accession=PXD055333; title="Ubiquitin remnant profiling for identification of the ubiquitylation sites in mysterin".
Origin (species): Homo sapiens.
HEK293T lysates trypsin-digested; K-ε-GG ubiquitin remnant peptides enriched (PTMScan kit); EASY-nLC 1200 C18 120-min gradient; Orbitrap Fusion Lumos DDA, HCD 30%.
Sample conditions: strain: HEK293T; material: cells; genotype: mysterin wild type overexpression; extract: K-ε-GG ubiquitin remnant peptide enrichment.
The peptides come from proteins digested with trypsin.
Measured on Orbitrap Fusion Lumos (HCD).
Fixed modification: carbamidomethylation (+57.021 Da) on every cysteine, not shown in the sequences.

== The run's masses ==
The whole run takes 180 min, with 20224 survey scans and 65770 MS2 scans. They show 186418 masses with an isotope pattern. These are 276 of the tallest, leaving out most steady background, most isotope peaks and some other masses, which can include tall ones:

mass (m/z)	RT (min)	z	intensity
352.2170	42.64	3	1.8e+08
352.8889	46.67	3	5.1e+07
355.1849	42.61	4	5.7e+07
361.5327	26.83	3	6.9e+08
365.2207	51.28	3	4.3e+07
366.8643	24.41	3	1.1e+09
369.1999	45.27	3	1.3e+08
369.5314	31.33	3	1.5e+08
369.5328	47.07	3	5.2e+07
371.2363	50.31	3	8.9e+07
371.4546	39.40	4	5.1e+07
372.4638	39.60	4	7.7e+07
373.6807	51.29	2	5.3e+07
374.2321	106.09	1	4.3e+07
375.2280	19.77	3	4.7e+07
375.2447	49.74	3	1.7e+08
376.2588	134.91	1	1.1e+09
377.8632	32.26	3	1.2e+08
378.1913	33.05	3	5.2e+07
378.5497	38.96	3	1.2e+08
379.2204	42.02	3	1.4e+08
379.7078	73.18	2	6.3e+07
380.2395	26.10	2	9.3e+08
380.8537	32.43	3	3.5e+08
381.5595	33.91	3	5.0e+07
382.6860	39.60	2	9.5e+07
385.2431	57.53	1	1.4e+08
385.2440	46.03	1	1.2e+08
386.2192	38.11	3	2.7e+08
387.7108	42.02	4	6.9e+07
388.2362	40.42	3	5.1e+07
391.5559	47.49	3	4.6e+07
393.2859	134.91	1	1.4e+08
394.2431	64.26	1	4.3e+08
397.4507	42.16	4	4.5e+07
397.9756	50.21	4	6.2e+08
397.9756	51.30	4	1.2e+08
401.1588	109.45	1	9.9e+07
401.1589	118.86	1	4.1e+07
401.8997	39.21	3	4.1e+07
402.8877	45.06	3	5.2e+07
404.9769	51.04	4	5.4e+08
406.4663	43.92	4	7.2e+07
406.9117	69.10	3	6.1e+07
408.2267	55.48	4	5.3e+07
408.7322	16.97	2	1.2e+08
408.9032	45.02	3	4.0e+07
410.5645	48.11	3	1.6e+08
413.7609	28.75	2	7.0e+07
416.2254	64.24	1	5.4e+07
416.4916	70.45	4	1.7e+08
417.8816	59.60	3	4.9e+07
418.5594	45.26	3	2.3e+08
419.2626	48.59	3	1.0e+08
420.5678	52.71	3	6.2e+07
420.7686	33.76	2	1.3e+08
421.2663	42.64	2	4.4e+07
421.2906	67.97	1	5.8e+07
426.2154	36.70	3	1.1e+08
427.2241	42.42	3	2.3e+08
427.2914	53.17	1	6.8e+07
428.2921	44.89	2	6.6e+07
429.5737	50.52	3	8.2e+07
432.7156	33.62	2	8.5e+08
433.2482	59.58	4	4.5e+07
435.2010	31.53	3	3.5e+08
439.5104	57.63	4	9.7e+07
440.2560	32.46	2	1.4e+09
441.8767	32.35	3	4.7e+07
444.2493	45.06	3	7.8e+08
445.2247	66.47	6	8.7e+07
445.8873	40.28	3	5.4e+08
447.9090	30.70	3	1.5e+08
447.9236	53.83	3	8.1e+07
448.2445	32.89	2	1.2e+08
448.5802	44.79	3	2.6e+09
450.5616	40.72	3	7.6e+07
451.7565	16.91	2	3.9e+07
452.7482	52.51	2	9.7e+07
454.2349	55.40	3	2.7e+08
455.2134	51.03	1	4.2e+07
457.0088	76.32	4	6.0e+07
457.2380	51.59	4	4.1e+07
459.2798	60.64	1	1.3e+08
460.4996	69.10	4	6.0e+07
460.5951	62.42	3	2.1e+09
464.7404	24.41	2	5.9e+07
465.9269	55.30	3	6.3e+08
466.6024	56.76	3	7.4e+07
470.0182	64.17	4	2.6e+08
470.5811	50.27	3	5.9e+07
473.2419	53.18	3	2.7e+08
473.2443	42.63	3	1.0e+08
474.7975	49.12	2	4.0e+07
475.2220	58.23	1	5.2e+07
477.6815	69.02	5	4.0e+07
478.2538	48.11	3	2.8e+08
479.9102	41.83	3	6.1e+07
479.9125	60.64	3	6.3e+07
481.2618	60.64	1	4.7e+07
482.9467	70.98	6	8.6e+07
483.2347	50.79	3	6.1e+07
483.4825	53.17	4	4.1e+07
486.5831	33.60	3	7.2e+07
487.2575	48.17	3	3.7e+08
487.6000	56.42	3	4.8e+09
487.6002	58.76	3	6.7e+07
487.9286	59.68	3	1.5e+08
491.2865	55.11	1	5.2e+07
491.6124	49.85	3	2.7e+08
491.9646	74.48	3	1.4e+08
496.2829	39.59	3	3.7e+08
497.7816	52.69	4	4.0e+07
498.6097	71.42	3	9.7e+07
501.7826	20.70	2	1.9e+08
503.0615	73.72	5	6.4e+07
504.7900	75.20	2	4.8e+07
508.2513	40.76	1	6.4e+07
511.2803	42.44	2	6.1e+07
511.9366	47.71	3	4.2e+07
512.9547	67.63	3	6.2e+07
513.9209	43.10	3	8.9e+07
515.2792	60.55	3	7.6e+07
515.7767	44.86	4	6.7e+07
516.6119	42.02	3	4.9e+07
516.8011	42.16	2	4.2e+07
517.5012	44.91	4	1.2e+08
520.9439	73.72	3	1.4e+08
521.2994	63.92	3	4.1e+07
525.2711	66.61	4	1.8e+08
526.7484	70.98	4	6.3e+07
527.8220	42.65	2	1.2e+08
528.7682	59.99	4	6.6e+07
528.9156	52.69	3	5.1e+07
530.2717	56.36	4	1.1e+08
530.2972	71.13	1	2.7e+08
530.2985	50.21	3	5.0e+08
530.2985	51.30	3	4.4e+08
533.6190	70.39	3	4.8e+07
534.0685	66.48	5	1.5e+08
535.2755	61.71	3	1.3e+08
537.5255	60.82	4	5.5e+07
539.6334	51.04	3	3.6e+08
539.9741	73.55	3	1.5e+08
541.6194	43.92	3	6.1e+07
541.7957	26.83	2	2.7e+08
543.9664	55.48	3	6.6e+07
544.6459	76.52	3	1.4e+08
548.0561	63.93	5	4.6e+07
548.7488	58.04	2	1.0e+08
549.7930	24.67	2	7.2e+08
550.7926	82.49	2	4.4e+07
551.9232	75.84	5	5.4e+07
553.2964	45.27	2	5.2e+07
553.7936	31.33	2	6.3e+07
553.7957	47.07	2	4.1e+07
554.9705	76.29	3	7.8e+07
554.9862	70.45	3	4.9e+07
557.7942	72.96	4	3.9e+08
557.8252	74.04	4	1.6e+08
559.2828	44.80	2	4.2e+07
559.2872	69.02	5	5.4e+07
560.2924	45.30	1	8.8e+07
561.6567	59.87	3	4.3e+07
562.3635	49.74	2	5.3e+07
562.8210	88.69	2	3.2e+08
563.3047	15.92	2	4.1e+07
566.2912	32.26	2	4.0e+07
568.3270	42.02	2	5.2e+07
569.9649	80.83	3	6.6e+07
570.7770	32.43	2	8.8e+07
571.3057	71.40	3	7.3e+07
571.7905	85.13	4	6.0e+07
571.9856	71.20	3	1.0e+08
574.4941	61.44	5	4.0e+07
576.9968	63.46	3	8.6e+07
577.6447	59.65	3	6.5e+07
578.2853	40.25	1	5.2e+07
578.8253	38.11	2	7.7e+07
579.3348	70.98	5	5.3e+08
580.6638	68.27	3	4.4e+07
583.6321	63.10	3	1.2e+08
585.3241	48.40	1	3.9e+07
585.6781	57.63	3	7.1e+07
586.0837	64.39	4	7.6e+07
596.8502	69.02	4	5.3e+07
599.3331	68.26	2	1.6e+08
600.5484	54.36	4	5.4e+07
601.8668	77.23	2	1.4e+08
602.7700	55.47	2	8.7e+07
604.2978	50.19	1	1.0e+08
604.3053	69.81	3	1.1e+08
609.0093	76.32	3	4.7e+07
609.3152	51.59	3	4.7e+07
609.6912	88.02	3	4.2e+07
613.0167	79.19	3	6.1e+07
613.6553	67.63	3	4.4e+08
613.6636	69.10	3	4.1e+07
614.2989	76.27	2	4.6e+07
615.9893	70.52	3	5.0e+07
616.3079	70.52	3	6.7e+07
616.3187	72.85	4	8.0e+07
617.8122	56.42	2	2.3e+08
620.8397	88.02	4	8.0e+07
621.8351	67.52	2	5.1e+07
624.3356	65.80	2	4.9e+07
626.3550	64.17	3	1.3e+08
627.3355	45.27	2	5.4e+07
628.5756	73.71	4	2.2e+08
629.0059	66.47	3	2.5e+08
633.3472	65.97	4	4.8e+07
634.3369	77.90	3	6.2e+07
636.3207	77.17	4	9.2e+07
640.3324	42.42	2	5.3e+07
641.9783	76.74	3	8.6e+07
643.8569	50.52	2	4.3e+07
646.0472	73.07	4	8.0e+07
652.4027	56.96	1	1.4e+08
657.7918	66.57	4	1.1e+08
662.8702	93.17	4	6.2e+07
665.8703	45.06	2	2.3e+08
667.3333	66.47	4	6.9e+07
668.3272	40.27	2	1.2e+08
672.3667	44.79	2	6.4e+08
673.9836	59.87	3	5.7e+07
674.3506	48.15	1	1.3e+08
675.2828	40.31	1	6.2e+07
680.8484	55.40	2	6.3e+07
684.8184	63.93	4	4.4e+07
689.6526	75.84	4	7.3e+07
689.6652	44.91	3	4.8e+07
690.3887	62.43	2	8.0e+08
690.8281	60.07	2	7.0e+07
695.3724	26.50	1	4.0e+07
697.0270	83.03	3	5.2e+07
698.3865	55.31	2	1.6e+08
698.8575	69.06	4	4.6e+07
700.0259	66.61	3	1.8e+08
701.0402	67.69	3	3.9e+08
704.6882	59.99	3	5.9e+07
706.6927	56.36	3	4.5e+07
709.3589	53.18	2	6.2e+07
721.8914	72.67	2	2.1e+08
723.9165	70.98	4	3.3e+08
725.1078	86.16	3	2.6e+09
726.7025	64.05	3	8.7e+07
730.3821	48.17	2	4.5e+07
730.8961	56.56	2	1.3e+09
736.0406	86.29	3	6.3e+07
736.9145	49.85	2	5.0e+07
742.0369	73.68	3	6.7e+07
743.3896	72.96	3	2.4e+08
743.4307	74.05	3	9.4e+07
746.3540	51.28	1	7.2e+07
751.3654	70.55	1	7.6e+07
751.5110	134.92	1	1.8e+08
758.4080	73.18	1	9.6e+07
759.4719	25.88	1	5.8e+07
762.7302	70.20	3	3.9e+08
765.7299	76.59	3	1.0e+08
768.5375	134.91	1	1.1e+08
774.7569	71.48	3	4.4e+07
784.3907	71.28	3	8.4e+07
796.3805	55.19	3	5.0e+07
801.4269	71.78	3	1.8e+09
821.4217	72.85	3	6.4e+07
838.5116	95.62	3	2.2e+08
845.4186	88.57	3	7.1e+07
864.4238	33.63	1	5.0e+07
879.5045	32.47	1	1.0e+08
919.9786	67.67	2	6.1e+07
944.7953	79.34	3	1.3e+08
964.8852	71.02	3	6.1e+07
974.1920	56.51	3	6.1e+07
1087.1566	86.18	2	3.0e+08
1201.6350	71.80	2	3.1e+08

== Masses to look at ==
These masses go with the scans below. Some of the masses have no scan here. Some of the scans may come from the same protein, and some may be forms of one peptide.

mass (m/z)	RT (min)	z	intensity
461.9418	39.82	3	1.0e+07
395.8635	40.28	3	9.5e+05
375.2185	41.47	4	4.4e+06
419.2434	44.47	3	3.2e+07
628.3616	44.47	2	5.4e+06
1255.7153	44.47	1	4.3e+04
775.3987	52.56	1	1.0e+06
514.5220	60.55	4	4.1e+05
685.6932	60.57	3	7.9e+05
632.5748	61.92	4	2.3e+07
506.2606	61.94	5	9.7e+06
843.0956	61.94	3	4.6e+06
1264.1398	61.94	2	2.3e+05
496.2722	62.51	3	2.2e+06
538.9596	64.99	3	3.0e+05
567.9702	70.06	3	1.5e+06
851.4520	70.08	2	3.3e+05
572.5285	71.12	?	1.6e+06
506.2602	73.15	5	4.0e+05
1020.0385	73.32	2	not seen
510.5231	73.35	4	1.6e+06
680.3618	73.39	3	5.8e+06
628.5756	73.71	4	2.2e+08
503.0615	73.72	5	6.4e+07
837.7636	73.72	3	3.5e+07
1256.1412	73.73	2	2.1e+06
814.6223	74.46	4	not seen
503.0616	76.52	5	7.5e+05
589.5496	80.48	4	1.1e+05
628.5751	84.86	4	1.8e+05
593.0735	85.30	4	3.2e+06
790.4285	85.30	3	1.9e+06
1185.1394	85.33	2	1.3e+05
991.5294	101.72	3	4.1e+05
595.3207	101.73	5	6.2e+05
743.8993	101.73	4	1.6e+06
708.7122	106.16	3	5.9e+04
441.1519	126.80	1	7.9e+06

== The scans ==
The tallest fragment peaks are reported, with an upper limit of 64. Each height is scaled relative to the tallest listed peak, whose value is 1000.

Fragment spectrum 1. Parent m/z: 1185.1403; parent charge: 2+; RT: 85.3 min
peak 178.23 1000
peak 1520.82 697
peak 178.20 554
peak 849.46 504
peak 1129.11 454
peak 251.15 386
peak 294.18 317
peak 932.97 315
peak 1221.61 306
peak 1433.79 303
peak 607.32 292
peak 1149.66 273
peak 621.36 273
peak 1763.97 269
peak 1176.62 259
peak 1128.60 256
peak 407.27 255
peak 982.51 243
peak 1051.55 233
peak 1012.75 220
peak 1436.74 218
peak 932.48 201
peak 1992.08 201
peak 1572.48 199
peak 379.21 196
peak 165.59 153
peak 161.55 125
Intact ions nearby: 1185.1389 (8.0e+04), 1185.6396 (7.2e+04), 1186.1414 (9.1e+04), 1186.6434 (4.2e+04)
Ranking:
#1 LHQDLK(+114.04)SGEVTLAEIDVIFK (0.99)
Protein: E3 ubiquitin-protein ligase RNF213 (RNF213, Q63HN8)
Ions assigned:
y2 294.18
y3 407.27
y5 621.36
y13 1433.79
y14 1520.82
y19^2+ 1128.60
b2 251.15
b3 379.21
b5 607.32
b6 849.46
b10 1221.61
b16^2+ 932.48
y18-NH3^2+ 1051.55
parent-NH3^2+ 1176.62
y19^2+ iso1 1129.11

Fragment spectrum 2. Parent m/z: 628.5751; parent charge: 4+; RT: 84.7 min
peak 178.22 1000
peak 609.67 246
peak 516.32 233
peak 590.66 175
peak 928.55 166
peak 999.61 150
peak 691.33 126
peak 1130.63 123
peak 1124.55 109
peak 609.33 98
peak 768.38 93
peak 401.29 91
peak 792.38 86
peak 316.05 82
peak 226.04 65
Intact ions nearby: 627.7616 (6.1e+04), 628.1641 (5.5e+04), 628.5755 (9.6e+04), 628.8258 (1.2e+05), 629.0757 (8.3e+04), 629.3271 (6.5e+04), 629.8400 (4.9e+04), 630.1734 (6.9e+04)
Ranking:
#1 ATHYHLSSQVQEMAGK(+114.04)IDLLR (0.90)
Protein: E3 ubiquitin-protein ligase RNF213 (RNF213, Q63HN8)
Ions assigned:
y3 401.29
y4 516.32
y7 928.55
y8 999.61
y9 1130.63
b10 1124.55
b12^2+ 691.33
b14^2+ 792.38

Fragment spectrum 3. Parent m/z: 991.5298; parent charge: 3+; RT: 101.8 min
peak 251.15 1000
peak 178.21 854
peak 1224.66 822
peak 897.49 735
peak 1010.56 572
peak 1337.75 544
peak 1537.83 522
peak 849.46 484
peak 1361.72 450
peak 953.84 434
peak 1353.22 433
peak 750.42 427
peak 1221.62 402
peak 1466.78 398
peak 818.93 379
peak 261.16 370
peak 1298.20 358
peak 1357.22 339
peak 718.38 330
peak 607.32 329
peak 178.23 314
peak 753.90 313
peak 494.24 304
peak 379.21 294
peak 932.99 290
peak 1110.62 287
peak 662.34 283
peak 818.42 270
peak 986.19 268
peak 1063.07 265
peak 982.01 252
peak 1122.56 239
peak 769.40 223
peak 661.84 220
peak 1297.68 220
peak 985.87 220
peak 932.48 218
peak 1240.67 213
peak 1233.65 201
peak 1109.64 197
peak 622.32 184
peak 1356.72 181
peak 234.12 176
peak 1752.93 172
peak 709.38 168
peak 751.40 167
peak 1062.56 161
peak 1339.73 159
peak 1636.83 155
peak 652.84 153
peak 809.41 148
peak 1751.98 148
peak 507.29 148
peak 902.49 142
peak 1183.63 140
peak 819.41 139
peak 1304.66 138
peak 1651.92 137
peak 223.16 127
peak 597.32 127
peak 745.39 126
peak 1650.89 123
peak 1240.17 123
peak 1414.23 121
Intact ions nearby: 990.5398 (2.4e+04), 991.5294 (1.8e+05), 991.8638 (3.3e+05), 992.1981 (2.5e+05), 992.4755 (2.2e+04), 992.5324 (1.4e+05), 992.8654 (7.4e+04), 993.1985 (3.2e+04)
Compared with scan 1, the neutral mass is about 603.30 Da heavier. Recurring here: that scan's b2, b3, b5, b6, b10 and b16^2+. Shifted by that mass: scan 1's y2 to 897.49 (y7 here), y3 to 1010.56 (y8 here), y5 to 1224.66 (y10 here).
Ranking:
#1 LHQDLK(+114.04)SGEVTLAEIDVIFKDFVNK (0.99)
Protein: E3 ubiquitin-protein ligase RNF213 (RNF213, Q63HN8)
Ions assigned:
y2 261.16
y4 507.29
y5 622.32
y6 750.42
y7 897.49
y8 1010.56
y9 1109.64
y10 1224.66
y11 1337.75
y12 1466.78
y13 1537.83
y14 1650.89
y15 1751.98
y19^2+ 1062.56
y20^2+ 1183.63
y21^2+ 1240.17
y22^2+ 1297.68
y23^2+ 1361.72
y24^3+ 953.84
b2 251.15
b3 379.21
b4 494.24
b5 607.32
b6 849.46
b9 1122.56
b10 1221.62
b11^2+ 661.84
b12^2+ 718.38
b13^2+ 753.90
b14^2+ 818.42
b16^2+ 932.48
b17^2+ 982.01
b21^2+ 1233.65
b23^2+ 1356.72
y23-NH3^2+ 1353.22
b11-H2O 1304.66
b11-H2O^2+ 652.84
b12-H2O^2+ 709.38
b13-NH3^2+ 745.39
b14-H2O^2+ 809.41
a2 223.16
b11^2+ iso1 662.34
b14^2+ iso1 818.93
b16^2+ iso1 932.99
y21^2+ iso1 1240.67
b23^2+ iso1 1357.22

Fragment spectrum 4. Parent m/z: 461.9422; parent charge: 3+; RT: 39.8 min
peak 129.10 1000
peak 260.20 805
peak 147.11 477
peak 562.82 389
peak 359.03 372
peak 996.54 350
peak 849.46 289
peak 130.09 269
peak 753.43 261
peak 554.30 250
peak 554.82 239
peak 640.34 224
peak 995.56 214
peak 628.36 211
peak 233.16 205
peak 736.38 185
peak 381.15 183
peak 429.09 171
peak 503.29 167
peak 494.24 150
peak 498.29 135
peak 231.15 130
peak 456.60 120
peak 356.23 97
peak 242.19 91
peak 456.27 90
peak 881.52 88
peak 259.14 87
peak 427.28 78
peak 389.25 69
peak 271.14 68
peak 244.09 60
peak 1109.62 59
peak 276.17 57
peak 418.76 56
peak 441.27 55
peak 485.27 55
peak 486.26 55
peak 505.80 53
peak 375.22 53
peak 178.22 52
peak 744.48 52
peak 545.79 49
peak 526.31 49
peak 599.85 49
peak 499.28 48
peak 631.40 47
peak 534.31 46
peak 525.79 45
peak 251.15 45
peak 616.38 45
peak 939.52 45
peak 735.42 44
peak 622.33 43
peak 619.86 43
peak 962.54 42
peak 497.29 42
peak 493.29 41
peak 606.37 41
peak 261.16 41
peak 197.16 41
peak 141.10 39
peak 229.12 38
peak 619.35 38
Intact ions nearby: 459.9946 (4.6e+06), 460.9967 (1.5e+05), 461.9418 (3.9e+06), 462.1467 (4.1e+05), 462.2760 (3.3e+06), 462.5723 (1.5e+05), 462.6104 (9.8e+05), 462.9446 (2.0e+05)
Ranking:
#1 KFIK(+114.04)LHQDLK (0.99)
Protein: E3 ubiquitin-protein ligase RNF213 (RNF213, Q63HN8)
Ions assigned:
y1 147.11
y2 260.20
y3 375.22
y4 503.29
y5 640.34
y6 753.43
y7 995.56
y7^2+ 498.29
y9^2+ 628.36
b2 276.17
b3 389.25
b4 631.40
b5 744.48
b6 881.52
b6^2+ 441.27
b8^2+ 562.82
b9^2+ 619.35
y1-H2O 129.10
y1-NH3 130.09
y2-H2O 242.19
y4-H2O 485.27
y4-NH3 486.26
y5-H2O 622.33
y6-H2O 735.42
y9-NH3^2+ 619.86
b2-NH3 259.14
b8-NH3^2+ 554.30
parent-NH3^3+ 456.27
internal DL 229.12
internal FI-CO 233.16
internal QD 244.09
internal LH 251.15
internal FI 261.16
internal IK(+114.04) 356.23
internal HQD 381.15
internal K(+114.04)LH 493.29
internal LHQD 494.24
internal IK(+114.04)LH 606.37
internal FIK(+114.04)L 616.38
parent-NH3^3+ iso1 456.60

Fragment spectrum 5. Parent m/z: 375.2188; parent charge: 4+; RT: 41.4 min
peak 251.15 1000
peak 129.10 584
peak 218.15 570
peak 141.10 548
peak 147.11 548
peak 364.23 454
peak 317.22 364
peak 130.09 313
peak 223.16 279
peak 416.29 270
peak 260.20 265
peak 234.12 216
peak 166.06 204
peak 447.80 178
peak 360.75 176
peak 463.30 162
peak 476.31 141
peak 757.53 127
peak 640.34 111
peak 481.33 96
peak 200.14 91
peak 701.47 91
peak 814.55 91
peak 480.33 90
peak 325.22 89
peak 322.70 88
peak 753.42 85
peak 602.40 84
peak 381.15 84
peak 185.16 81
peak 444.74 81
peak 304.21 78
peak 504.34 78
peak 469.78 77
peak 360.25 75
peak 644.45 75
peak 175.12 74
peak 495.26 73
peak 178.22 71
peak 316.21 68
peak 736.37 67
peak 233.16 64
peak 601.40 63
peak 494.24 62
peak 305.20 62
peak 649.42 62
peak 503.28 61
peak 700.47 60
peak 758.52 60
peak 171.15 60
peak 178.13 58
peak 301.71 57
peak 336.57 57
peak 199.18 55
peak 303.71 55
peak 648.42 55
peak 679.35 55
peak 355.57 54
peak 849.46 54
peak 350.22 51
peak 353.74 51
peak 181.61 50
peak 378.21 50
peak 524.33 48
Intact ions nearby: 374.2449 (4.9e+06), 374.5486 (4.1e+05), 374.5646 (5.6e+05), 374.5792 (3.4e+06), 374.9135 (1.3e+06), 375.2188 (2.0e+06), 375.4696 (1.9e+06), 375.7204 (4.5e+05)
Ranking:
#1 K(+114.04)FIK(+114.04)LHQDLK (0.40)
Protein: E3 ubiquitin-protein ligase RNF213 (RNF213, Q63HN8), if the peptide is right
Ions assigned:
y1 147.11
y2 260.20
y4 503.28
y5 640.34
y6 753.42
y1-H2O 129.10
y1-NH3 130.09

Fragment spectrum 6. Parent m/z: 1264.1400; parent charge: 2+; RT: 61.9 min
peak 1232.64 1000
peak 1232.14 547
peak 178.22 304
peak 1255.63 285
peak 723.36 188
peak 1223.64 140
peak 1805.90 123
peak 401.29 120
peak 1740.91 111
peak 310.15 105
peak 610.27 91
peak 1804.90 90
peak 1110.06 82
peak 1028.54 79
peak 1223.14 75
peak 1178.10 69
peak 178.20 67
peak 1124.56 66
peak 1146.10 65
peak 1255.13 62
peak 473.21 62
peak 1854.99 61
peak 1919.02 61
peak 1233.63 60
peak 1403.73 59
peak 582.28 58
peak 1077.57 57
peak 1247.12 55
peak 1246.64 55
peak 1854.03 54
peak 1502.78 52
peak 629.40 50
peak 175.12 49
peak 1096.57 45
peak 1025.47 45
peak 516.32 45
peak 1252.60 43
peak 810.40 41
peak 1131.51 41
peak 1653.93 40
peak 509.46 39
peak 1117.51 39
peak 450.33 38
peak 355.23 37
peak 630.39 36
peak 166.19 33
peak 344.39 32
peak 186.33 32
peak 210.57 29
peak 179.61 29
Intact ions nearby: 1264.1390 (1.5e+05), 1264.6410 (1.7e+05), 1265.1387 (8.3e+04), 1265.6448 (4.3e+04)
Compared with scan 2, the neutral mass is about 15.99 Da heavier. The peaks in common include that scan's b10, y3 and y4.
Ranking:
#1 ATHYHLSSQVQEM(+15.99)AGK(+114.04)IDLLR (0.99)
Protein: E3 ubiquitin-protein ligase RNF213 (RNF213, Q63HN8)
Ions assigned:
y1 175.12
y3 401.29
y4 516.32
y5 629.40
y11 1403.73
y12 1502.78
y15 1804.90
y19^2+ 1178.10
b3 310.15
b4 473.21
b5 610.27
b6 723.36
b7 810.40
b9 1025.47
b10 1124.56
b11 1252.60
y15-CH4SO 1740.91
y19-CH4SO^2+ 1146.10
a5 582.28
parent-CH4SO^2+ 1232.14
parent-H2O^2+ 1255.13
parent-NH3^2+ 1255.63
parent-CH4SO^2+ iso1 1232.64
y15 iso1 1805.90

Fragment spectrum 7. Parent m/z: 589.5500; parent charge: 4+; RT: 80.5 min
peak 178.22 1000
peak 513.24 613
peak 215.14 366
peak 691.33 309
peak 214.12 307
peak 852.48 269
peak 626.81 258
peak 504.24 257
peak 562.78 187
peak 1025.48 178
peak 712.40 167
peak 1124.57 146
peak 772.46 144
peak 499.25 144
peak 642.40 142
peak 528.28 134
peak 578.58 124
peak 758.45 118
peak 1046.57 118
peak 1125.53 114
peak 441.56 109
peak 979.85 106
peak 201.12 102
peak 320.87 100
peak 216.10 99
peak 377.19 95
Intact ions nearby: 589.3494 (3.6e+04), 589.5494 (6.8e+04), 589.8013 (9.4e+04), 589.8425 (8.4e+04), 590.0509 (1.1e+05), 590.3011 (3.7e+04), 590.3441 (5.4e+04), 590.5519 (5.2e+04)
Against scan 2, the neutral mass is about 156.10 Da lighter. The peaks in common include that scan's b10 and b12^2+. Shifted by that mass: scan 2's y7 to 772.46 (y6 here).
Ranking:
#1 ATHYHLSSQVQEMAGK(+114.04)IDLL (0.85)
Protein: E3 ubiquitin-protein ligase RNF213 (RNF213, Q63HN8)
Ions assigned:
y6 772.46
b9 1025.48
b9^2+ 513.24
b10 1124.57
b10^2+ 562.78
b11^2+ 626.81
b12^2+ 691.33
b9-H2O^2+ 504.24
internal GK(+114.04)ID 528.28

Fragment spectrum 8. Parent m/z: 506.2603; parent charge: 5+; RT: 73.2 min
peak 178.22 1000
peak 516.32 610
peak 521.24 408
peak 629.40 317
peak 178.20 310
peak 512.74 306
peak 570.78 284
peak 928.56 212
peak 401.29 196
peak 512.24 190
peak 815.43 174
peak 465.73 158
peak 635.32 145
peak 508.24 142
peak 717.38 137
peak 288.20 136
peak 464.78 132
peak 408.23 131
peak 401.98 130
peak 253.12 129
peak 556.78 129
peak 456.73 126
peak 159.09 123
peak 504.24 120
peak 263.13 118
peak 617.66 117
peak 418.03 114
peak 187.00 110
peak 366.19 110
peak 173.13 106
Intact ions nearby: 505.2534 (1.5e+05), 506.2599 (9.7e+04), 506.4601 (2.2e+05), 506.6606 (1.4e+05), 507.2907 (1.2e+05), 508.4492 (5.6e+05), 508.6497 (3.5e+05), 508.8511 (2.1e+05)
The same neutral mass as scan 6, in a different charge state, but 11 min later. Shared peaks include that scan's y3, y4 and y5.
Ranking:
#1 ATHYHLSSQVQEM(+15.99)AGK(+114.04)IDLLR (0.80)
#2 ATH(+15.99)YHLSSQVQEMAGK(+114.04)IDLLR (0.05)
#3 ATHYH(+15.99)LSSQVQEMAGK(+114.04)IDLLR (0.05)
Protein: E3 ubiquitin-protein ligase RNF213 (RNF213, Q63HN8)
Ions assigned (best match):
y2 288.20
y3 401.29
y4 516.32
y5 629.40
y7 928.56
y7^2+ 464.78
b9-H2O^2+ 504.24

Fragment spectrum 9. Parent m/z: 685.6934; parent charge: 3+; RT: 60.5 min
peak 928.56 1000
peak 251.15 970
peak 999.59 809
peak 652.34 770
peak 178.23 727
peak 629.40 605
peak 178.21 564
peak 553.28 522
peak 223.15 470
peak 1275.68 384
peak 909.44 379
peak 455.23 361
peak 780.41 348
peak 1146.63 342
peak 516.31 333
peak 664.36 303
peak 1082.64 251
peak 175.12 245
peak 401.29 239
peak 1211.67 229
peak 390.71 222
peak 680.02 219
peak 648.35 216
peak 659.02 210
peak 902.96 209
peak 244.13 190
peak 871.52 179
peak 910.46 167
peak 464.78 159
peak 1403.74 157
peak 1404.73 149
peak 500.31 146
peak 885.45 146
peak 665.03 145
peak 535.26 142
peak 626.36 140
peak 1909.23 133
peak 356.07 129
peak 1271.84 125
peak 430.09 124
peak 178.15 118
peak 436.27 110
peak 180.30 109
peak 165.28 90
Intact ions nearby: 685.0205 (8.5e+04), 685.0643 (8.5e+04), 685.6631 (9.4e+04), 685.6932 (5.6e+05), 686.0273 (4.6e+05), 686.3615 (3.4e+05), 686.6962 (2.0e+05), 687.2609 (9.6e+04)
Relative to scan 6, this peptide measures about 472.21 Da lighter. Shared peaks include that scan's y1, y3, y4, y5 and y11. Moved by the same mass: that scan's b6 to 251.15 (b2 here), b9 to 553.28 (b5 here), b10 to 652.34 (b6 here), b11 to 780.41 (b7 here).
Ranking:
#1 HLSSQVQEM(+15.99)AGK(+114.04)IDLLR (0.99)
Protein: E3 ubiquitin-protein ligase RNF213 (RNF213, Q63HN8)
Ions assigned:
y1 175.12
y3 401.29
y4 516.31
y5 629.40
y6 871.52
y6^2+ 436.27
y7 928.56
y7^2+ 464.78
y8 999.59
y8^2+ 500.31
y9 1146.63
y10 1275.68
y11 1403.74
y15^2+ 902.96
b2 251.15
b5 553.28
b6 652.34
b7 780.41
b7^2+ 390.71
b8 909.44
b8^2+ 455.23
y10-CH4SO 1211.67
b5-H2O 535.26
a2 223.15
parent-CH4SO^3+ 664.36
parent-NH3^3+ 680.02

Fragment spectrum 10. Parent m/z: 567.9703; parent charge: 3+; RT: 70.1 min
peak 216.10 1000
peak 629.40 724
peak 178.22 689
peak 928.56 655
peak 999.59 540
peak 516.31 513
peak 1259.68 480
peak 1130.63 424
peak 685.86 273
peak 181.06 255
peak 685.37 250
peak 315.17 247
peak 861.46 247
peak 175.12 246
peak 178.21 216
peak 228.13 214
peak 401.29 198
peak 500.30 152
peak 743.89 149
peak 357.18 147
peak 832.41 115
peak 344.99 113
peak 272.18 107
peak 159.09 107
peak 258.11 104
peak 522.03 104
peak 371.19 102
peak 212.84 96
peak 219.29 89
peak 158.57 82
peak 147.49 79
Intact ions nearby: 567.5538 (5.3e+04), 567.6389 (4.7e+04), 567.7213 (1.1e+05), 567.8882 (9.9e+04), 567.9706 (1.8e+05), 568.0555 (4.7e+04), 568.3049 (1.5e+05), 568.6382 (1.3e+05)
Relative to scan 2, this peptide measures about 809.38 Da lighter. The peaks in common include scan 2's y3, y4, y7, y8 and y9. Moved by the same mass: that scan's b10 to 315.17 (b3 here).
Ranking:
#1 SQVQEMAGK(+114.04)IDLLR (0.99)
Protein: E3 ubiquitin-protein ligase RNF213 (RNF213, Q63HN8)
Ions assigned:
y1 175.12
y3 401.29
y4 516.31
y5 629.40
y7 928.56
y8 999.59
y8^2+ 500.30
y9 1130.63
y10 1259.68
b2 216.10
b3 315.17
y11-H2O^2+ 685.37
y11-NH3^2+ 685.86
internal QV 228.13
internal QE 258.11
internal VQE 357.18

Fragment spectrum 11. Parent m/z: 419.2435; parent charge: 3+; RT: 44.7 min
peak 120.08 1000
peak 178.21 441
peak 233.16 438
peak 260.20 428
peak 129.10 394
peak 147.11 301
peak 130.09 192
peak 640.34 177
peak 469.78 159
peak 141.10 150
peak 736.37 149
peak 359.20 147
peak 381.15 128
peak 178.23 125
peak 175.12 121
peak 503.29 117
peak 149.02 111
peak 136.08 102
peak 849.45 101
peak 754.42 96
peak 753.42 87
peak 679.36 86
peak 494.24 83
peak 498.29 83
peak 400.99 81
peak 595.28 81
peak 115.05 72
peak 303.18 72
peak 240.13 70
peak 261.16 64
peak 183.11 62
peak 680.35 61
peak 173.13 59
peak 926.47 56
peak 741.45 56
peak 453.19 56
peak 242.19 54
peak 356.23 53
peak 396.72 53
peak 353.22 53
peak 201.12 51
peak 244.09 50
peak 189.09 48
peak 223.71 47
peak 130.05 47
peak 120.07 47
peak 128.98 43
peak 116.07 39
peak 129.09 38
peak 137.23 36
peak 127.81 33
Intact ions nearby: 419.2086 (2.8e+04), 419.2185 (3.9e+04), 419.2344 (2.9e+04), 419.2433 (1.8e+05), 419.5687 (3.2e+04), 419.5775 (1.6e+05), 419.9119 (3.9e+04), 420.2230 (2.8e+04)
Against scan 4, this peptide measures about 128.10 Da lighter. The peaks in common include that scan's y1, y2, y5, y6 and y7^2+. Shifted by that mass: that scan's b3 to 261.16 (b2 here), b4 to 503.29 (b3 here).
Ranking:
#1 FIK(+114.04)LHQDLK (0.99)
Protein: E3 ubiquitin-protein ligase RNF213 (RNF213, Q63HN8)
Ions assigned:
y1 147.11
y2 260.20
y5 640.34
y6 753.42
y7^2+ 498.29
b2 261.16
b3 503.29
y1-H2O 129.10
y1-NH3 130.09
y2-H2O 242.19
a2 233.16
internal QD 244.09
internal IK(+114.04) 356.23
internal HQD 381.15
internal LHQD 494.24
imm(F) 120.08

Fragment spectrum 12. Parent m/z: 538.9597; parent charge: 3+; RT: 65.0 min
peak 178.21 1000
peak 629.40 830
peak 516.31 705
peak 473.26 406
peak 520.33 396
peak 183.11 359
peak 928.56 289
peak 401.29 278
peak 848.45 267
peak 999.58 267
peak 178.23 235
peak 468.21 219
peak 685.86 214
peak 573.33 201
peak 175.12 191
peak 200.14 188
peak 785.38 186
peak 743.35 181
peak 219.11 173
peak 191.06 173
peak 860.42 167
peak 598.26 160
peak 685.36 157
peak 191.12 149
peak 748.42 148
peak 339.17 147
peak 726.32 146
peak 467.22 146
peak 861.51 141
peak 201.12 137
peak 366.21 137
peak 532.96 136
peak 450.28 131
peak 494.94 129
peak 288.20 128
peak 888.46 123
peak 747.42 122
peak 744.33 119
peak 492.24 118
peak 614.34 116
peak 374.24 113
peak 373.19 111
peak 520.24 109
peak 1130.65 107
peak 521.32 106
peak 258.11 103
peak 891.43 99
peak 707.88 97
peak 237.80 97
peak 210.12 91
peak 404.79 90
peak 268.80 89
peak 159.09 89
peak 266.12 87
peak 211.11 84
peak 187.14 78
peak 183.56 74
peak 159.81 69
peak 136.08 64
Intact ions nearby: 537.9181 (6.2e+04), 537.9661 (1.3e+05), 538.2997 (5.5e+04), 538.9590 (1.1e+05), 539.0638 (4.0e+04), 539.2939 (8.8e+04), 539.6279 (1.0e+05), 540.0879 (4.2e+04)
Relative to scan 10, the neutral mass is about 87.03 Da lighter. Shared peaks include scan 10's y1, y3, y4, y5 and y7.
Ranking:
#1 QVQEMAGK(+114.04)IDLLR (0.99)
Protein: E3 ubiquitin-protein ligase RNF213 (RNF213, Q63HN8)
Ions assigned:
y1 175.12
y2 288.20
y3 401.29
y4 516.31
y5 629.40
y7 928.56
b7 744.33
y11-H2O^2+ 685.36
y11-NH3^2+ 685.86
b2-H2O 210.12
b2-NH3 211.11
b3-NH3 339.17
b4-H2O 467.22
b4-NH3 468.21
b5-H2O 598.26
b7-H2O 726.32
a2 200.14
parent-H2O^3+ 532.96
internal QE 258.11

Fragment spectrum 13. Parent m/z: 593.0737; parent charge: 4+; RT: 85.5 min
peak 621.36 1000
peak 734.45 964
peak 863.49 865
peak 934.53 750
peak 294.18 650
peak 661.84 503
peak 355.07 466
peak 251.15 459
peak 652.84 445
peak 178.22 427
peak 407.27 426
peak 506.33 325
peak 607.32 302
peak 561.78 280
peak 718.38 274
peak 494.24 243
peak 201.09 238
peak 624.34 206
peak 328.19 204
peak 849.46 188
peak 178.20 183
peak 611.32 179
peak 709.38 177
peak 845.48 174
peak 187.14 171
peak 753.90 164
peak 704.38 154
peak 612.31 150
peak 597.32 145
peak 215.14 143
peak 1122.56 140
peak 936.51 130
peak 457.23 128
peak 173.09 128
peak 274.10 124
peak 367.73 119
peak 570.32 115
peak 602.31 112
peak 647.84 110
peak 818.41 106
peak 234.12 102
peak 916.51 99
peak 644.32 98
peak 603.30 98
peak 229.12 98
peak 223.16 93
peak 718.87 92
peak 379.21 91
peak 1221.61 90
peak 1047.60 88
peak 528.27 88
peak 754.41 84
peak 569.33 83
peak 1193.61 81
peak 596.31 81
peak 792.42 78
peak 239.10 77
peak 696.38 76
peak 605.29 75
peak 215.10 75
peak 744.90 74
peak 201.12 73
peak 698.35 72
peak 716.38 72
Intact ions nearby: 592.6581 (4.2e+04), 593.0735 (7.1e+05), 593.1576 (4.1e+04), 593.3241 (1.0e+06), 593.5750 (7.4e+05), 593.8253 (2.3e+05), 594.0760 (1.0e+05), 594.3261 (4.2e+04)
Same neutral mass as scan 1, in a different charge state and at about the same time. Recurring here: scan 1's b2, b3, b5, b6, y2, y3 and y5.
Ranking:
#1 LHQDLK(+114.04)SGEVTLAEIDVIFK (0.99)
Protein: E3 ubiquitin-protein ligase RNF213 (RNF213, Q63HN8)
Ions assigned:
y2 294.18
y3 407.27
y4 506.33
y5 621.36
y6 734.45
y6^2+ 367.73
y7 863.49
y8 934.53
y9 1047.60
b2 251.15
b3 379.21
b4 494.24
b5 607.32
b6 849.46
b9 1122.56
b9^2+ 561.78
b10^2+ 611.32
b11^2+ 661.84
b12^2+ 718.38
b13^2+ 753.90
y7-H2O 845.48
y8-H2O 916.51
b10-H2O^2+ 602.31
b11-H2O^2+ 652.84
b12-H2O^2+ 709.38
b13-H2O^2+ 744.90
a2 223.16
internal AE-CO 173.09
internal TL-CO 187.14
internal AE 201.09
internal VT 201.12
internal DV 215.10
internal TL 215.14
internal DL 229.12
internal SGE 274.10
internal IDV 328.19
internal EIDV 457.23

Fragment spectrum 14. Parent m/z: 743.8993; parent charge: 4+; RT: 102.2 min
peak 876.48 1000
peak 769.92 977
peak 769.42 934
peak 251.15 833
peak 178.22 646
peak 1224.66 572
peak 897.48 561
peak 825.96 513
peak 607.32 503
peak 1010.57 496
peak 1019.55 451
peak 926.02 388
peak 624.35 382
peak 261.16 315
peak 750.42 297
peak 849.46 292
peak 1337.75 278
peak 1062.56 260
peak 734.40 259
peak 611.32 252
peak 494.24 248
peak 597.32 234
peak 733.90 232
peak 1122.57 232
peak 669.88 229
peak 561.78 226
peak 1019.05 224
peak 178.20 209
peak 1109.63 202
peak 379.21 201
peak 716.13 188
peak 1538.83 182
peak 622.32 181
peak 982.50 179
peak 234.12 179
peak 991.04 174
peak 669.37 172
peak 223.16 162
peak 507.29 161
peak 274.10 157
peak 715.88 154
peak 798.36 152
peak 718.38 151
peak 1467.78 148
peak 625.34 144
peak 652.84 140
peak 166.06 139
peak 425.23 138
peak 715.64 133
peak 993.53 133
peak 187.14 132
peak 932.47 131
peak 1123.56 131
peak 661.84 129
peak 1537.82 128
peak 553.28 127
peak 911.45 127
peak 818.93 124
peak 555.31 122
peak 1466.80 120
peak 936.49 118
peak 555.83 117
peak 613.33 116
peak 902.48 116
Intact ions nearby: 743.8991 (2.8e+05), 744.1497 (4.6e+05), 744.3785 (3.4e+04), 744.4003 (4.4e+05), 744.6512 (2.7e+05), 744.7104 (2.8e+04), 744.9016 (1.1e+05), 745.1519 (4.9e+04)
The same neutral mass as scan 3, in a different charge state and at about the same time. Recurring here: that scan's y7, y8, y9, y10, y11, y12, y13 and y19^2+.
Ranking:
#1 LHQDLK(+114.04)SGEVTLAEIDVIFKDFVNK (0.99)
Protein: E3 ubiquitin-protein ligase RNF213 (RNF213, Q63HN8)
Ions assigned:
y2 261.16
y4 507.29
y5 622.32
y6 750.42
y7 897.48
y8 1010.57
y9 1109.63
y10 1224.66
y11 1337.75
y11^2+ 669.37
y12 1466.80
y12^2+ 733.90
y13 1537.82
y13^2+ 769.42
y14^2+ 825.96
y15^2+ 876.48
y16^2+ 926.02
y18^2+ 1019.05
y19^2+ 1062.56
b2 251.15
b3 379.21
b4 494.24
b5 607.32
b6 849.46
b6^2+ 425.23
b7 936.49
b9 1122.57
b9^2+ 561.78
b10^2+ 611.32
b11^2+ 661.84
b12^2+ 718.38
b16^2+ 932.47
b11-H2O^2+ 652.84
a2 223.16
internal SGE 274.10
y11^2+ iso1 669.88
y12^2+ iso1 734.40
y13^2+ iso1 769.92
y18^2+ iso1 1019.55
y13 iso1 1538.83

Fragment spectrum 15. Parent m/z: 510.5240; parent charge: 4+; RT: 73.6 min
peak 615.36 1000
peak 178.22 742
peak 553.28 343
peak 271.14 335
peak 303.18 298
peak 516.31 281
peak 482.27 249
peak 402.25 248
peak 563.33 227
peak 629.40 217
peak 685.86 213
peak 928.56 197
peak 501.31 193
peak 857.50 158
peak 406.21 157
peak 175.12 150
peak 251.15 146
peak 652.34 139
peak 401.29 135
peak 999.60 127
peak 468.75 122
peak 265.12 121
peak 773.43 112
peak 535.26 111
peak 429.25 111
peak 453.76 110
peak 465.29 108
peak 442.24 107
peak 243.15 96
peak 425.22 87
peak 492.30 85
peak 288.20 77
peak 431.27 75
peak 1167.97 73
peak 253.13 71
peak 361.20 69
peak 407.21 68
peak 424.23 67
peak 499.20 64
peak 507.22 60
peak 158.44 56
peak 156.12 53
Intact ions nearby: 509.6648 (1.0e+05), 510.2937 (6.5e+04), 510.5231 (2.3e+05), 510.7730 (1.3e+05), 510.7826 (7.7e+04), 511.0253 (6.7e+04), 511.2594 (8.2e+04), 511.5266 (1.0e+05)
Relative to scan 9, this peptide measures about 15.99 Da lighter. The peaks in common include that scan's b5, b6, y1, y3, y4, y5, y7 and y8.
Ranking:
#1 HLSSQVQEMAGK(+114.04)IDLLR (0.99)
Protein: E3 ubiquitin-protein ligase RNF213 (RNF213, Q63HN8)
Ions assigned:
y1 175.12
y2 288.20
y3 401.29
y4 516.31
y5 629.40
y7 928.56
y8 999.60
b2 251.15
b4 425.22
b5 553.28
b6 652.34
y11-NH3^2+ 685.86
b4-H2O 407.21
b5-H2O 535.26

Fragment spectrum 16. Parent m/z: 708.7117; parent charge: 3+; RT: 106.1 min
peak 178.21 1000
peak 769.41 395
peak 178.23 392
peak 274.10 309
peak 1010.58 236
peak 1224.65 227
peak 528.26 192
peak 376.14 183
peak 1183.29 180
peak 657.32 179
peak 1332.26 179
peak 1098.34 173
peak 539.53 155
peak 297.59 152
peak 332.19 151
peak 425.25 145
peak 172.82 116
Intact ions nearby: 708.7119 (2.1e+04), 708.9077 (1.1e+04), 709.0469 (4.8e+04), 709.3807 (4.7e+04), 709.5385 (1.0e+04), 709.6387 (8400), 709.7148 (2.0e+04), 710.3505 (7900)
Against scan 3, this peptide measures about 848.45 Da lighter. Shared peaks include that scan's y8 and y10. Shifted by that mass: scan 3's b9 to 274.10 (b3 here).
Ranking:
#1 SGEVTLAEIDVIFKDFVNK (0.60)
Protein: E3 ubiquitin-protein ligase RNF213 (RNF213, Q63HN8), if the peptide is right
Ions assigned:
y8 1010.58
y10 1224.65
y13^2+ 769.41
b3 274.10

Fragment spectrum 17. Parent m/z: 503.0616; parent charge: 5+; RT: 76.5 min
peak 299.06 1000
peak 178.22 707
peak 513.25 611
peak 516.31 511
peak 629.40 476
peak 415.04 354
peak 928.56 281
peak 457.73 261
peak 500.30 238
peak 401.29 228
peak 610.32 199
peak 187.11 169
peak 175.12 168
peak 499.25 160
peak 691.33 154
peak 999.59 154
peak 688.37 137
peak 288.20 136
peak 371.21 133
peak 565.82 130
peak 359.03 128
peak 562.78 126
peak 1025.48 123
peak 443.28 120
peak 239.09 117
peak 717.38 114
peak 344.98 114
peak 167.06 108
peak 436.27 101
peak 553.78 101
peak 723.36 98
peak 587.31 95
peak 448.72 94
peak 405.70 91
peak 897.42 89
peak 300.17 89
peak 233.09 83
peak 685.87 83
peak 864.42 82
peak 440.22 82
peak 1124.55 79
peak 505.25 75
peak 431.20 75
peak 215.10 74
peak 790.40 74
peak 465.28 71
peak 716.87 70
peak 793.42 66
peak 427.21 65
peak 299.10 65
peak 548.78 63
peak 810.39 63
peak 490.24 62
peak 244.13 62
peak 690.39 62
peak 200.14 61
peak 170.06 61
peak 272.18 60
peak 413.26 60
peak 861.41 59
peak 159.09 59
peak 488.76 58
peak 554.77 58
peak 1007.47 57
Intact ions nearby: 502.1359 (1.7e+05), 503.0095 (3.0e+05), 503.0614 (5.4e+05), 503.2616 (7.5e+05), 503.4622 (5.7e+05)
The same neutral mass as scan 2, in a different charge state, but 8 min earlier. The peaks in common include that scan's b10, b12^2+, y3, y4, y7 and y8.
Ranking:
#1 ATHYHLSSQVQEMAGK(+114.04)IDLLR (0.99)
Protein: E3 ubiquitin-protein ligase RNF213 (RNF213, Q63HN8)
Ions assigned:
y1 175.12
y2 288.20
y3 401.29
y4 516.31
y5 629.40
y6^2+ 436.27
y7 928.56
y8 999.59
y8^2+ 500.30
y9^2+ 565.82
b6 723.36
b7 810.39
b7^2+ 405.70
b8 897.42
b9 1025.48
b9^2+ 513.25
b10 1124.55
b10^2+ 562.78
b12^2+ 691.33
y11-NH3^2+ 685.87
b9-H2O 1007.47
b10-H2O^2+ 553.78
internal GK(+114.04) 300.17
internal AGK(+114.04) 371.21

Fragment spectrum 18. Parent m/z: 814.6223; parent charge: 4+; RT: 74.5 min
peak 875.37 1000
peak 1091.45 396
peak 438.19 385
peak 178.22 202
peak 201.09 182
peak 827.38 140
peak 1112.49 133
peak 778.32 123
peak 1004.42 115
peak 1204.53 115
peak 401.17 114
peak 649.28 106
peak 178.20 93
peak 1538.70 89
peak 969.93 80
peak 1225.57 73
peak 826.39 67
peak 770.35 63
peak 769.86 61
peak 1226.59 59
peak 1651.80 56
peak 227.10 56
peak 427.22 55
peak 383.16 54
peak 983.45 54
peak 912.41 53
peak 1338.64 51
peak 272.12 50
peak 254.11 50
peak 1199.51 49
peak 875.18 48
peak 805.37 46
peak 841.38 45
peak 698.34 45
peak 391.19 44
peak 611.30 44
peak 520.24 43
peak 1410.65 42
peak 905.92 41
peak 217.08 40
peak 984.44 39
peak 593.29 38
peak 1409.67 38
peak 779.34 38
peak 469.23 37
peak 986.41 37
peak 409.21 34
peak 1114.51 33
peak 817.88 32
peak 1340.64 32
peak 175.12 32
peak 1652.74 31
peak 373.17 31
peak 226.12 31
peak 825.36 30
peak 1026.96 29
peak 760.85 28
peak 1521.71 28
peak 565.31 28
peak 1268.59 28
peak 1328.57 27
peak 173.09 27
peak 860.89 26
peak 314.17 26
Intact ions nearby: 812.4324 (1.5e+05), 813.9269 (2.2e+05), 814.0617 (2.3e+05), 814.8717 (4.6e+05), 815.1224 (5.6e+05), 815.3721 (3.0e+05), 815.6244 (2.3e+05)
Ranking:
#1 EAAEPLSEPK(+114.04)EDQEAAELLSEPEEESER (0.99)
Protein: E3 ubiquitin-protein ligase RNF213 (RNF213, Q63HN8)
Ions assigned:
y1 175.12
y3 391.19
y4 520.24
y5 649.28
y6 778.32
y7 875.37
y7^2+ 438.19
y8 1004.42
y9 1091.45
y10 1204.53
b2 201.09
b3 272.12
b4 401.17
b6 611.30
b7 698.34
b8 827.38
b12 1410.65
b13 1538.70
b13^2+ 769.86
b17^2+ 969.93
y8-H2O 986.41
b3-H2O 254.11
b4-H2O 383.16
b6-H2O 593.29
b13-H2O^2+ 760.85
b14-H2O^2+ 825.36
b15-H2O^2+ 860.89
a2 173.09
a4 373.17
internal SE 217.08
internal EP 227.10
internal AEL 314.17
internal EPLS 427.22

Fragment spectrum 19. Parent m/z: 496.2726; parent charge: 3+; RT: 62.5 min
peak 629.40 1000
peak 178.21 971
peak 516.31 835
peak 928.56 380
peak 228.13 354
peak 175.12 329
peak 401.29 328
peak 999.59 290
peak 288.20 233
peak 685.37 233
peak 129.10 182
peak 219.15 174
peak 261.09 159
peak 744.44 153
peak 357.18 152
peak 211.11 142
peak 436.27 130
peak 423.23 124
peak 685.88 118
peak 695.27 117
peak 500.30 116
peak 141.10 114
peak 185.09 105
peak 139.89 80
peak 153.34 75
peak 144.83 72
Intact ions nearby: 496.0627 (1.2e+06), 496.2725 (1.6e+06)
Compared with scan 12, this peptide measures about 128.06 Da lighter. Recurring here: scan 12's y1, y2, y3, y4, y5 and y7.
Ranking:
#1 VQEMAGK(+114.04)IDLLR (0.99)
Protein: E3 ubiquitin-protein ligase RNF213 (RNF213, Q63HN8)
Ions assigned:
y1 175.12
y2 288.20
y3 401.29
y4 516.31
y5 629.40
y6^2+ 436.27
y7 928.56
y8 999.59
y8^2+ 500.30
b2 228.13
b3 357.18
y11-H2O^2+ 685.37
b2-NH3 211.11
internal EM 261.09

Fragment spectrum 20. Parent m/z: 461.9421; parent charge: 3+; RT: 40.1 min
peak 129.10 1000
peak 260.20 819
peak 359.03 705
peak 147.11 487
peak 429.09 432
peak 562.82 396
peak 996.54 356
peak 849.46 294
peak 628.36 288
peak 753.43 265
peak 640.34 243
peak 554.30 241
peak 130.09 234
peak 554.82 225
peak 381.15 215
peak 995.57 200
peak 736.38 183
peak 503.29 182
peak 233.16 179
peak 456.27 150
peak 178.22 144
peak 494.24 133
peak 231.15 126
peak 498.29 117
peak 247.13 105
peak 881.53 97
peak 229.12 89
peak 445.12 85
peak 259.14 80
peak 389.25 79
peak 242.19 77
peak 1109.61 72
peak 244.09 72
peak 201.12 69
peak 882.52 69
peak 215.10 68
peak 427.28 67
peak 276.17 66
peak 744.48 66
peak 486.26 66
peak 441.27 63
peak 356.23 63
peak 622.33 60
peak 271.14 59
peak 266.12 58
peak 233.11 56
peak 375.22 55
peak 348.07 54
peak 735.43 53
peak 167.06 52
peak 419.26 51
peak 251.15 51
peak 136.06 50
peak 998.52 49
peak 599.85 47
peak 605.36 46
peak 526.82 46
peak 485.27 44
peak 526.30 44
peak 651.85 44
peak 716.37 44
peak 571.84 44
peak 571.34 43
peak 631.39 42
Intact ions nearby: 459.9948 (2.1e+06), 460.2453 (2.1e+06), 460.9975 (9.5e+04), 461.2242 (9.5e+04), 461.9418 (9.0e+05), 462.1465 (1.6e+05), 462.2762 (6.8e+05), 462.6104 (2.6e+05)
Same precursor as scan 4 and at about the same time. Shared peaks include scan 4's y2, y3, y4, y5, y6, y7, y7^2+ and y9^2+.
Ranking:
#1 KFIK(+114.04)LHQDLK (0.99)
Protein: E3 ubiquitin-protein ligase RNF213 (RNF213, Q63HN8)
Ions assigned:
y1 147.11
y2 260.20
y3 375.22
y4 503.29
y5 640.34
y6 753.43
y7 995.57
y7^2+ 498.29
y9^2+ 628.36
b2 276.17
b3 389.25
b4 631.39
b5 744.48
b6 881.53
b6^2+ 441.27
b8^2+ 562.82
y1-H2O 129.10
y1-NH3 130.09
y2-H2O 242.19
y4-H2O 485.27
y4-NH3 486.26
y5-H2O 622.33
b2-NH3 259.14
b8-NH3^2+ 554.30
parent-NH3^3+ 456.27
internal DL-CO 201.12
internal DL 229.12
internal QD 244.09
internal LH 251.15
internal HQ 266.12
internal IK(+114.04) 356.23
internal HQD 381.15
internal LHQD 494.24

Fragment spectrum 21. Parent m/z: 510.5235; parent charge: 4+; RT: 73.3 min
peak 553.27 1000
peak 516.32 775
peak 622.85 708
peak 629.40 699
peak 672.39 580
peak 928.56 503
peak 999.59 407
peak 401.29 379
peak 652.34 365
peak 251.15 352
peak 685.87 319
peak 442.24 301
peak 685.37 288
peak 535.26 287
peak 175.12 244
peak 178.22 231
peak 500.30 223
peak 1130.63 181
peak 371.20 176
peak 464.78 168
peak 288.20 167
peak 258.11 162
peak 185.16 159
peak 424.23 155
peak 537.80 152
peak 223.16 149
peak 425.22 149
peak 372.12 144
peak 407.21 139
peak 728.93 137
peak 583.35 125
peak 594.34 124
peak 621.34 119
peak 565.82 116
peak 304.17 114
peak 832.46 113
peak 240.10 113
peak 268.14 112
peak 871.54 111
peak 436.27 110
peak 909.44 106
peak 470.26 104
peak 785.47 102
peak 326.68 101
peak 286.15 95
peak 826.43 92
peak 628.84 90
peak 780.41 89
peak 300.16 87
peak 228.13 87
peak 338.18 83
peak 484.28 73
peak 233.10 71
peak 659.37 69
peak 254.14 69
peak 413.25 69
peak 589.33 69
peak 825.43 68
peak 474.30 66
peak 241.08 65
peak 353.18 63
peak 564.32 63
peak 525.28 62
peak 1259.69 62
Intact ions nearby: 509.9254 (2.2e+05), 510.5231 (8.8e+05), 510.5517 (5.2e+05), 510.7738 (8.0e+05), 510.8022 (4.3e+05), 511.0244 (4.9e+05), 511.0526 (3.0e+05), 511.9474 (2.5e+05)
The same precursor as scan 15 and at about the same time. Recurring here: that scan's b6, y1, y2, y3, y4, y5, y7 and y8.
Ranking:
#1 HLSSQVQEMAGK(+114.04)IDLLR (0.99)
Protein: E3 ubiquitin-protein ligase RNF213 (RNF213, Q63HN8)
Ions assigned:
y1 175.12
y2 288.20
y3 401.29
y4 516.32
y5 629.40
y6 871.54
y6^2+ 436.27
y7 928.56
y7^2+ 464.78
y8 999.59
y8^2+ 500.30
y9 1130.63
y9^2+ 565.82
y10 1259.69
b2 251.15
b3 338.18
b4 425.22
b5 553.27
b6 652.34
b6^2+ 326.68
b7 780.41
b8 909.44
y10-H2O^2+ 621.34
y11-H2O^2+ 685.37
y11-NH3^2+ 685.87
b4-H2O 407.21
b5-H2O 535.26
b5-H2O^2+ 268.14
a2 223.16
a5 525.28
internal QV 228.13
internal QE-H2O 240.10
internal QE 258.11
internal AGK(+114.04) 371.20
internal GK(+114.04)I 413.25

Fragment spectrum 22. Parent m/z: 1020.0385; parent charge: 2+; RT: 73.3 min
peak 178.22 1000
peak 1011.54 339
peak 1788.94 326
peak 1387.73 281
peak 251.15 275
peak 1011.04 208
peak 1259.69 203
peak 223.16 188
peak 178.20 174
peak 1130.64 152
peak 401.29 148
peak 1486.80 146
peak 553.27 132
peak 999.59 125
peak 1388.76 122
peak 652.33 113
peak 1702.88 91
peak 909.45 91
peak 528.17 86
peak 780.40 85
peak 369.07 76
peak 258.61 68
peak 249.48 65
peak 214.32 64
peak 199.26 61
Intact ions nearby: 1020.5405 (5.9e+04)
The same neutral mass as scan 21, in a different charge state and at about the same time. Recurring here: scan 21's b5, b6, b7, b8, y3, y8, y9 and y10.
Ranking:
#1 HLSSQVQEMAGK(+114.04)IDLLR (0.90)
Protein: E3 ubiquitin-protein ligase RNF213 (RNF213, Q63HN8)
Ions assigned:
y3 401.29
y8 999.59
y9 1130.64
y10 1259.69
y11 1387.73
y12 1486.80
y15 1788.94
b2 251.15
b5 553.27
b6 652.33
b7 780.40
b8 909.45
a2 223.16
parent-H2O^2+ 1011.04
parent-NH3^2+ 1011.54

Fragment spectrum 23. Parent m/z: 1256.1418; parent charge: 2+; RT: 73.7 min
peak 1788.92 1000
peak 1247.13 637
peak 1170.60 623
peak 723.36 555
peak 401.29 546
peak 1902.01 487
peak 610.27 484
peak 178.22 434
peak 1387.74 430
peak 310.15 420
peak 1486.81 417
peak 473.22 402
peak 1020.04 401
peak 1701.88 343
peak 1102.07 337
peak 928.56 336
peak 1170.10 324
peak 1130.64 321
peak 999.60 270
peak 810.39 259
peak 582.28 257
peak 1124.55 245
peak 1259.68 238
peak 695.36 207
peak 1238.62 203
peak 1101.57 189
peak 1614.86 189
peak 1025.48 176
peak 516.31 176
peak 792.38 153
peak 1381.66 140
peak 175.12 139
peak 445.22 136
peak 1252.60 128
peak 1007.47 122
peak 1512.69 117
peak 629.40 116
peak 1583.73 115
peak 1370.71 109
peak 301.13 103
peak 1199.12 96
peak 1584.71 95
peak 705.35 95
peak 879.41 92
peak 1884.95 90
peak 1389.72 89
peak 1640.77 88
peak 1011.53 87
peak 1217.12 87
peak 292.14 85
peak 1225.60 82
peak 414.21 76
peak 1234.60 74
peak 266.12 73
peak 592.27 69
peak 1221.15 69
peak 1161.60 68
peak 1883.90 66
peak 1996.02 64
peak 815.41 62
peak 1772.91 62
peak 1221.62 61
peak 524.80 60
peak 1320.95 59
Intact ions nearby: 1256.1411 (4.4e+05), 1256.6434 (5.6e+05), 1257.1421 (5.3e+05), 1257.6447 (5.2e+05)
Same neutral mass as scan 2, in a different charge state, but 11 min earlier. The peaks in common include that scan's b10, y3, y4, y7, y8 and y9.
Ranking:
#1 ATHYHLSSQVQEMAGK(+114.04)IDLLR (0.99)
Protein: E3 ubiquitin-protein ligase RNF213 (RNF213, Q63HN8)
Ions assigned:
y1 175.12
y3 401.29
y4 516.31
y5 629.40
y7 928.56
y8 999.60
y9 1130.64
y10 1259.68
y11 1387.74
y12 1486.81
y13 1614.86
y14 1701.88
y15 1788.92
y16 1902.01
y17^2+ 1020.04
y18^2+ 1101.57
y19^2+ 1170.10
b3 310.15
b4 473.22
b5 610.27
b6 723.36
b7 810.39
b9 1025.48
b10 1124.55
b11 1252.60
b12 1381.66
b13 1512.69
b14 1583.73
y11-NH3 1370.71
y17-NH3^2+ 1011.53
y19-NH3^2+ 1161.60
b3-H2O 292.14
b5-H2O 592.27
b6-H2O 705.35
b8-H2O 879.41
b9-H2O 1007.47
b11-H2O 1234.60
a4 445.22
a5 582.28
a6 695.36
parent-H2O^2+ 1247.13
internal HY 301.13
internal YHL 414.21
y18^2+ iso1 1102.07
y19^2+ iso1 1170.60

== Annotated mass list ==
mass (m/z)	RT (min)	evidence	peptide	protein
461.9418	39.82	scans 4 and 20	KFIK(+114.04)LHQDLK	RNF213
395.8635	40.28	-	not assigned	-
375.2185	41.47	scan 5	K(+114.04)FIK(+114.04)LHQDLK (only a guess)	RNF213, if the peptide is right
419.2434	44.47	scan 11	FIK(+114.04)LHQDLK	RNF213
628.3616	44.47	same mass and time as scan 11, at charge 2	FIK(+114.04)LHQDLK	RNF213
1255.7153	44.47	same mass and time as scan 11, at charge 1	FIK(+114.04)LHQDLK	RNF213
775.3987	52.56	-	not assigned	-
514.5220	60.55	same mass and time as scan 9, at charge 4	HLSSQVQEM(+15.99)AGK(+114.04)IDLLR	RNF213
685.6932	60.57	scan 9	HLSSQVQEM(+15.99)AGK(+114.04)IDLLR	RNF213
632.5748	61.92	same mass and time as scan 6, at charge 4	ATHYHLSSQVQEM(+15.99)AGK(+114.04)IDLLR	RNF213
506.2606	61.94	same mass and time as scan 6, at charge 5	ATHYHLSSQVQEM(+15.99)AGK(+114.04)IDLLR	RNF213
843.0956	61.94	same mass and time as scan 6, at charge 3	ATHYHLSSQVQEM(+15.99)AGK(+114.04)IDLLR	RNF213
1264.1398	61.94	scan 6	ATHYHLSSQVQEM(+15.99)AGK(+114.04)IDLLR	RNF213
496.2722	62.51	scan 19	VQEMAGK(+114.04)IDLLR	RNF213
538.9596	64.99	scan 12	QVQEMAGK(+114.04)IDLLR	RNF213
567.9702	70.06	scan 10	SQVQEMAGK(+114.04)IDLLR	RNF213
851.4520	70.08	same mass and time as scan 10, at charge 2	SQVQEMAGK(+114.04)IDLLR	RNF213
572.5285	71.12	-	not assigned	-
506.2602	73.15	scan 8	ATHYHLSSQVQEM(+15.99)AGK(+114.04)IDLLR (site uncertain)	RNF213
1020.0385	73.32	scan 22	HLSSQVQEMAGK(+114.04)IDLLR	RNF213
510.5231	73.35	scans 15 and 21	HLSSQVQEMAGK(+114.04)IDLLR	RNF213
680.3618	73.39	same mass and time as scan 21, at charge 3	HLSSQVQEMAGK(+114.04)IDLLR	RNF213
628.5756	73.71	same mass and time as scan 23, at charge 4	ATHYHLSSQVQEMAGK(+114.04)IDLLR	RNF213
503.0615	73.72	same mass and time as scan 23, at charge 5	ATHYHLSSQVQEMAGK(+114.04)IDLLR	RNF213
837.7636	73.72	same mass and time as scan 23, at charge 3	ATHYHLSSQVQEMAGK(+114.04)IDLLR	RNF213
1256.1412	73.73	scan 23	ATHYHLSSQVQEMAGK(+114.04)IDLLR	RNF213
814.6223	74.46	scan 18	EAAEPLSEPK(+114.04)EDQEAAELLSEPEEESER	RNF213
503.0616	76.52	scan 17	ATHYHLSSQVQEMAGK(+114.04)IDLLR	RNF213
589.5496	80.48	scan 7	ATHYHLSSQVQEMAGK(+114.04)IDLL	RNF213
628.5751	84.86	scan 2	ATHYHLSSQVQEMAGK(+114.04)IDLLR	RNF213
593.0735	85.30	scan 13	LHQDLK(+114.04)SGEVTLAEIDVIFK	RNF213
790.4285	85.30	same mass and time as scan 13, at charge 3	LHQDLK(+114.04)SGEVTLAEIDVIFK	RNF213
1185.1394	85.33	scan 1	LHQDLK(+114.04)SGEVTLAEIDVIFK	RNF213
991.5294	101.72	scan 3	LHQDLK(+114.04)SGEVTLAEIDVIFKDFVNK	RNF213
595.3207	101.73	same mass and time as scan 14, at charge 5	LHQDLK(+114.04)SGEVTLAEIDVIFKDFVNK	RNF213
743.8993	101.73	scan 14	LHQDLK(+114.04)SGEVTLAEIDVIFKDFVNK	RNF213
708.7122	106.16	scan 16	SGEVTLAEIDVIFKDFVNK (uncertain)	RNF213, if the peptide is right
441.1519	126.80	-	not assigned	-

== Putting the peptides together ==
- Scans 1, 2, 3, 4, 6, 7, 8, 9, 10, 11, 12, 13, 14, 15, 17, 18, 19, 20, 21, 22 and 23: 11 peptides of E3 ubiquitin-protein ligase RNF213 (RNF213, Q63HN8). These scans cover residues 1208-1228, 1239-1266 and 1285-1313 of its 5207 residues. Scans 5 and 16 may belong here too.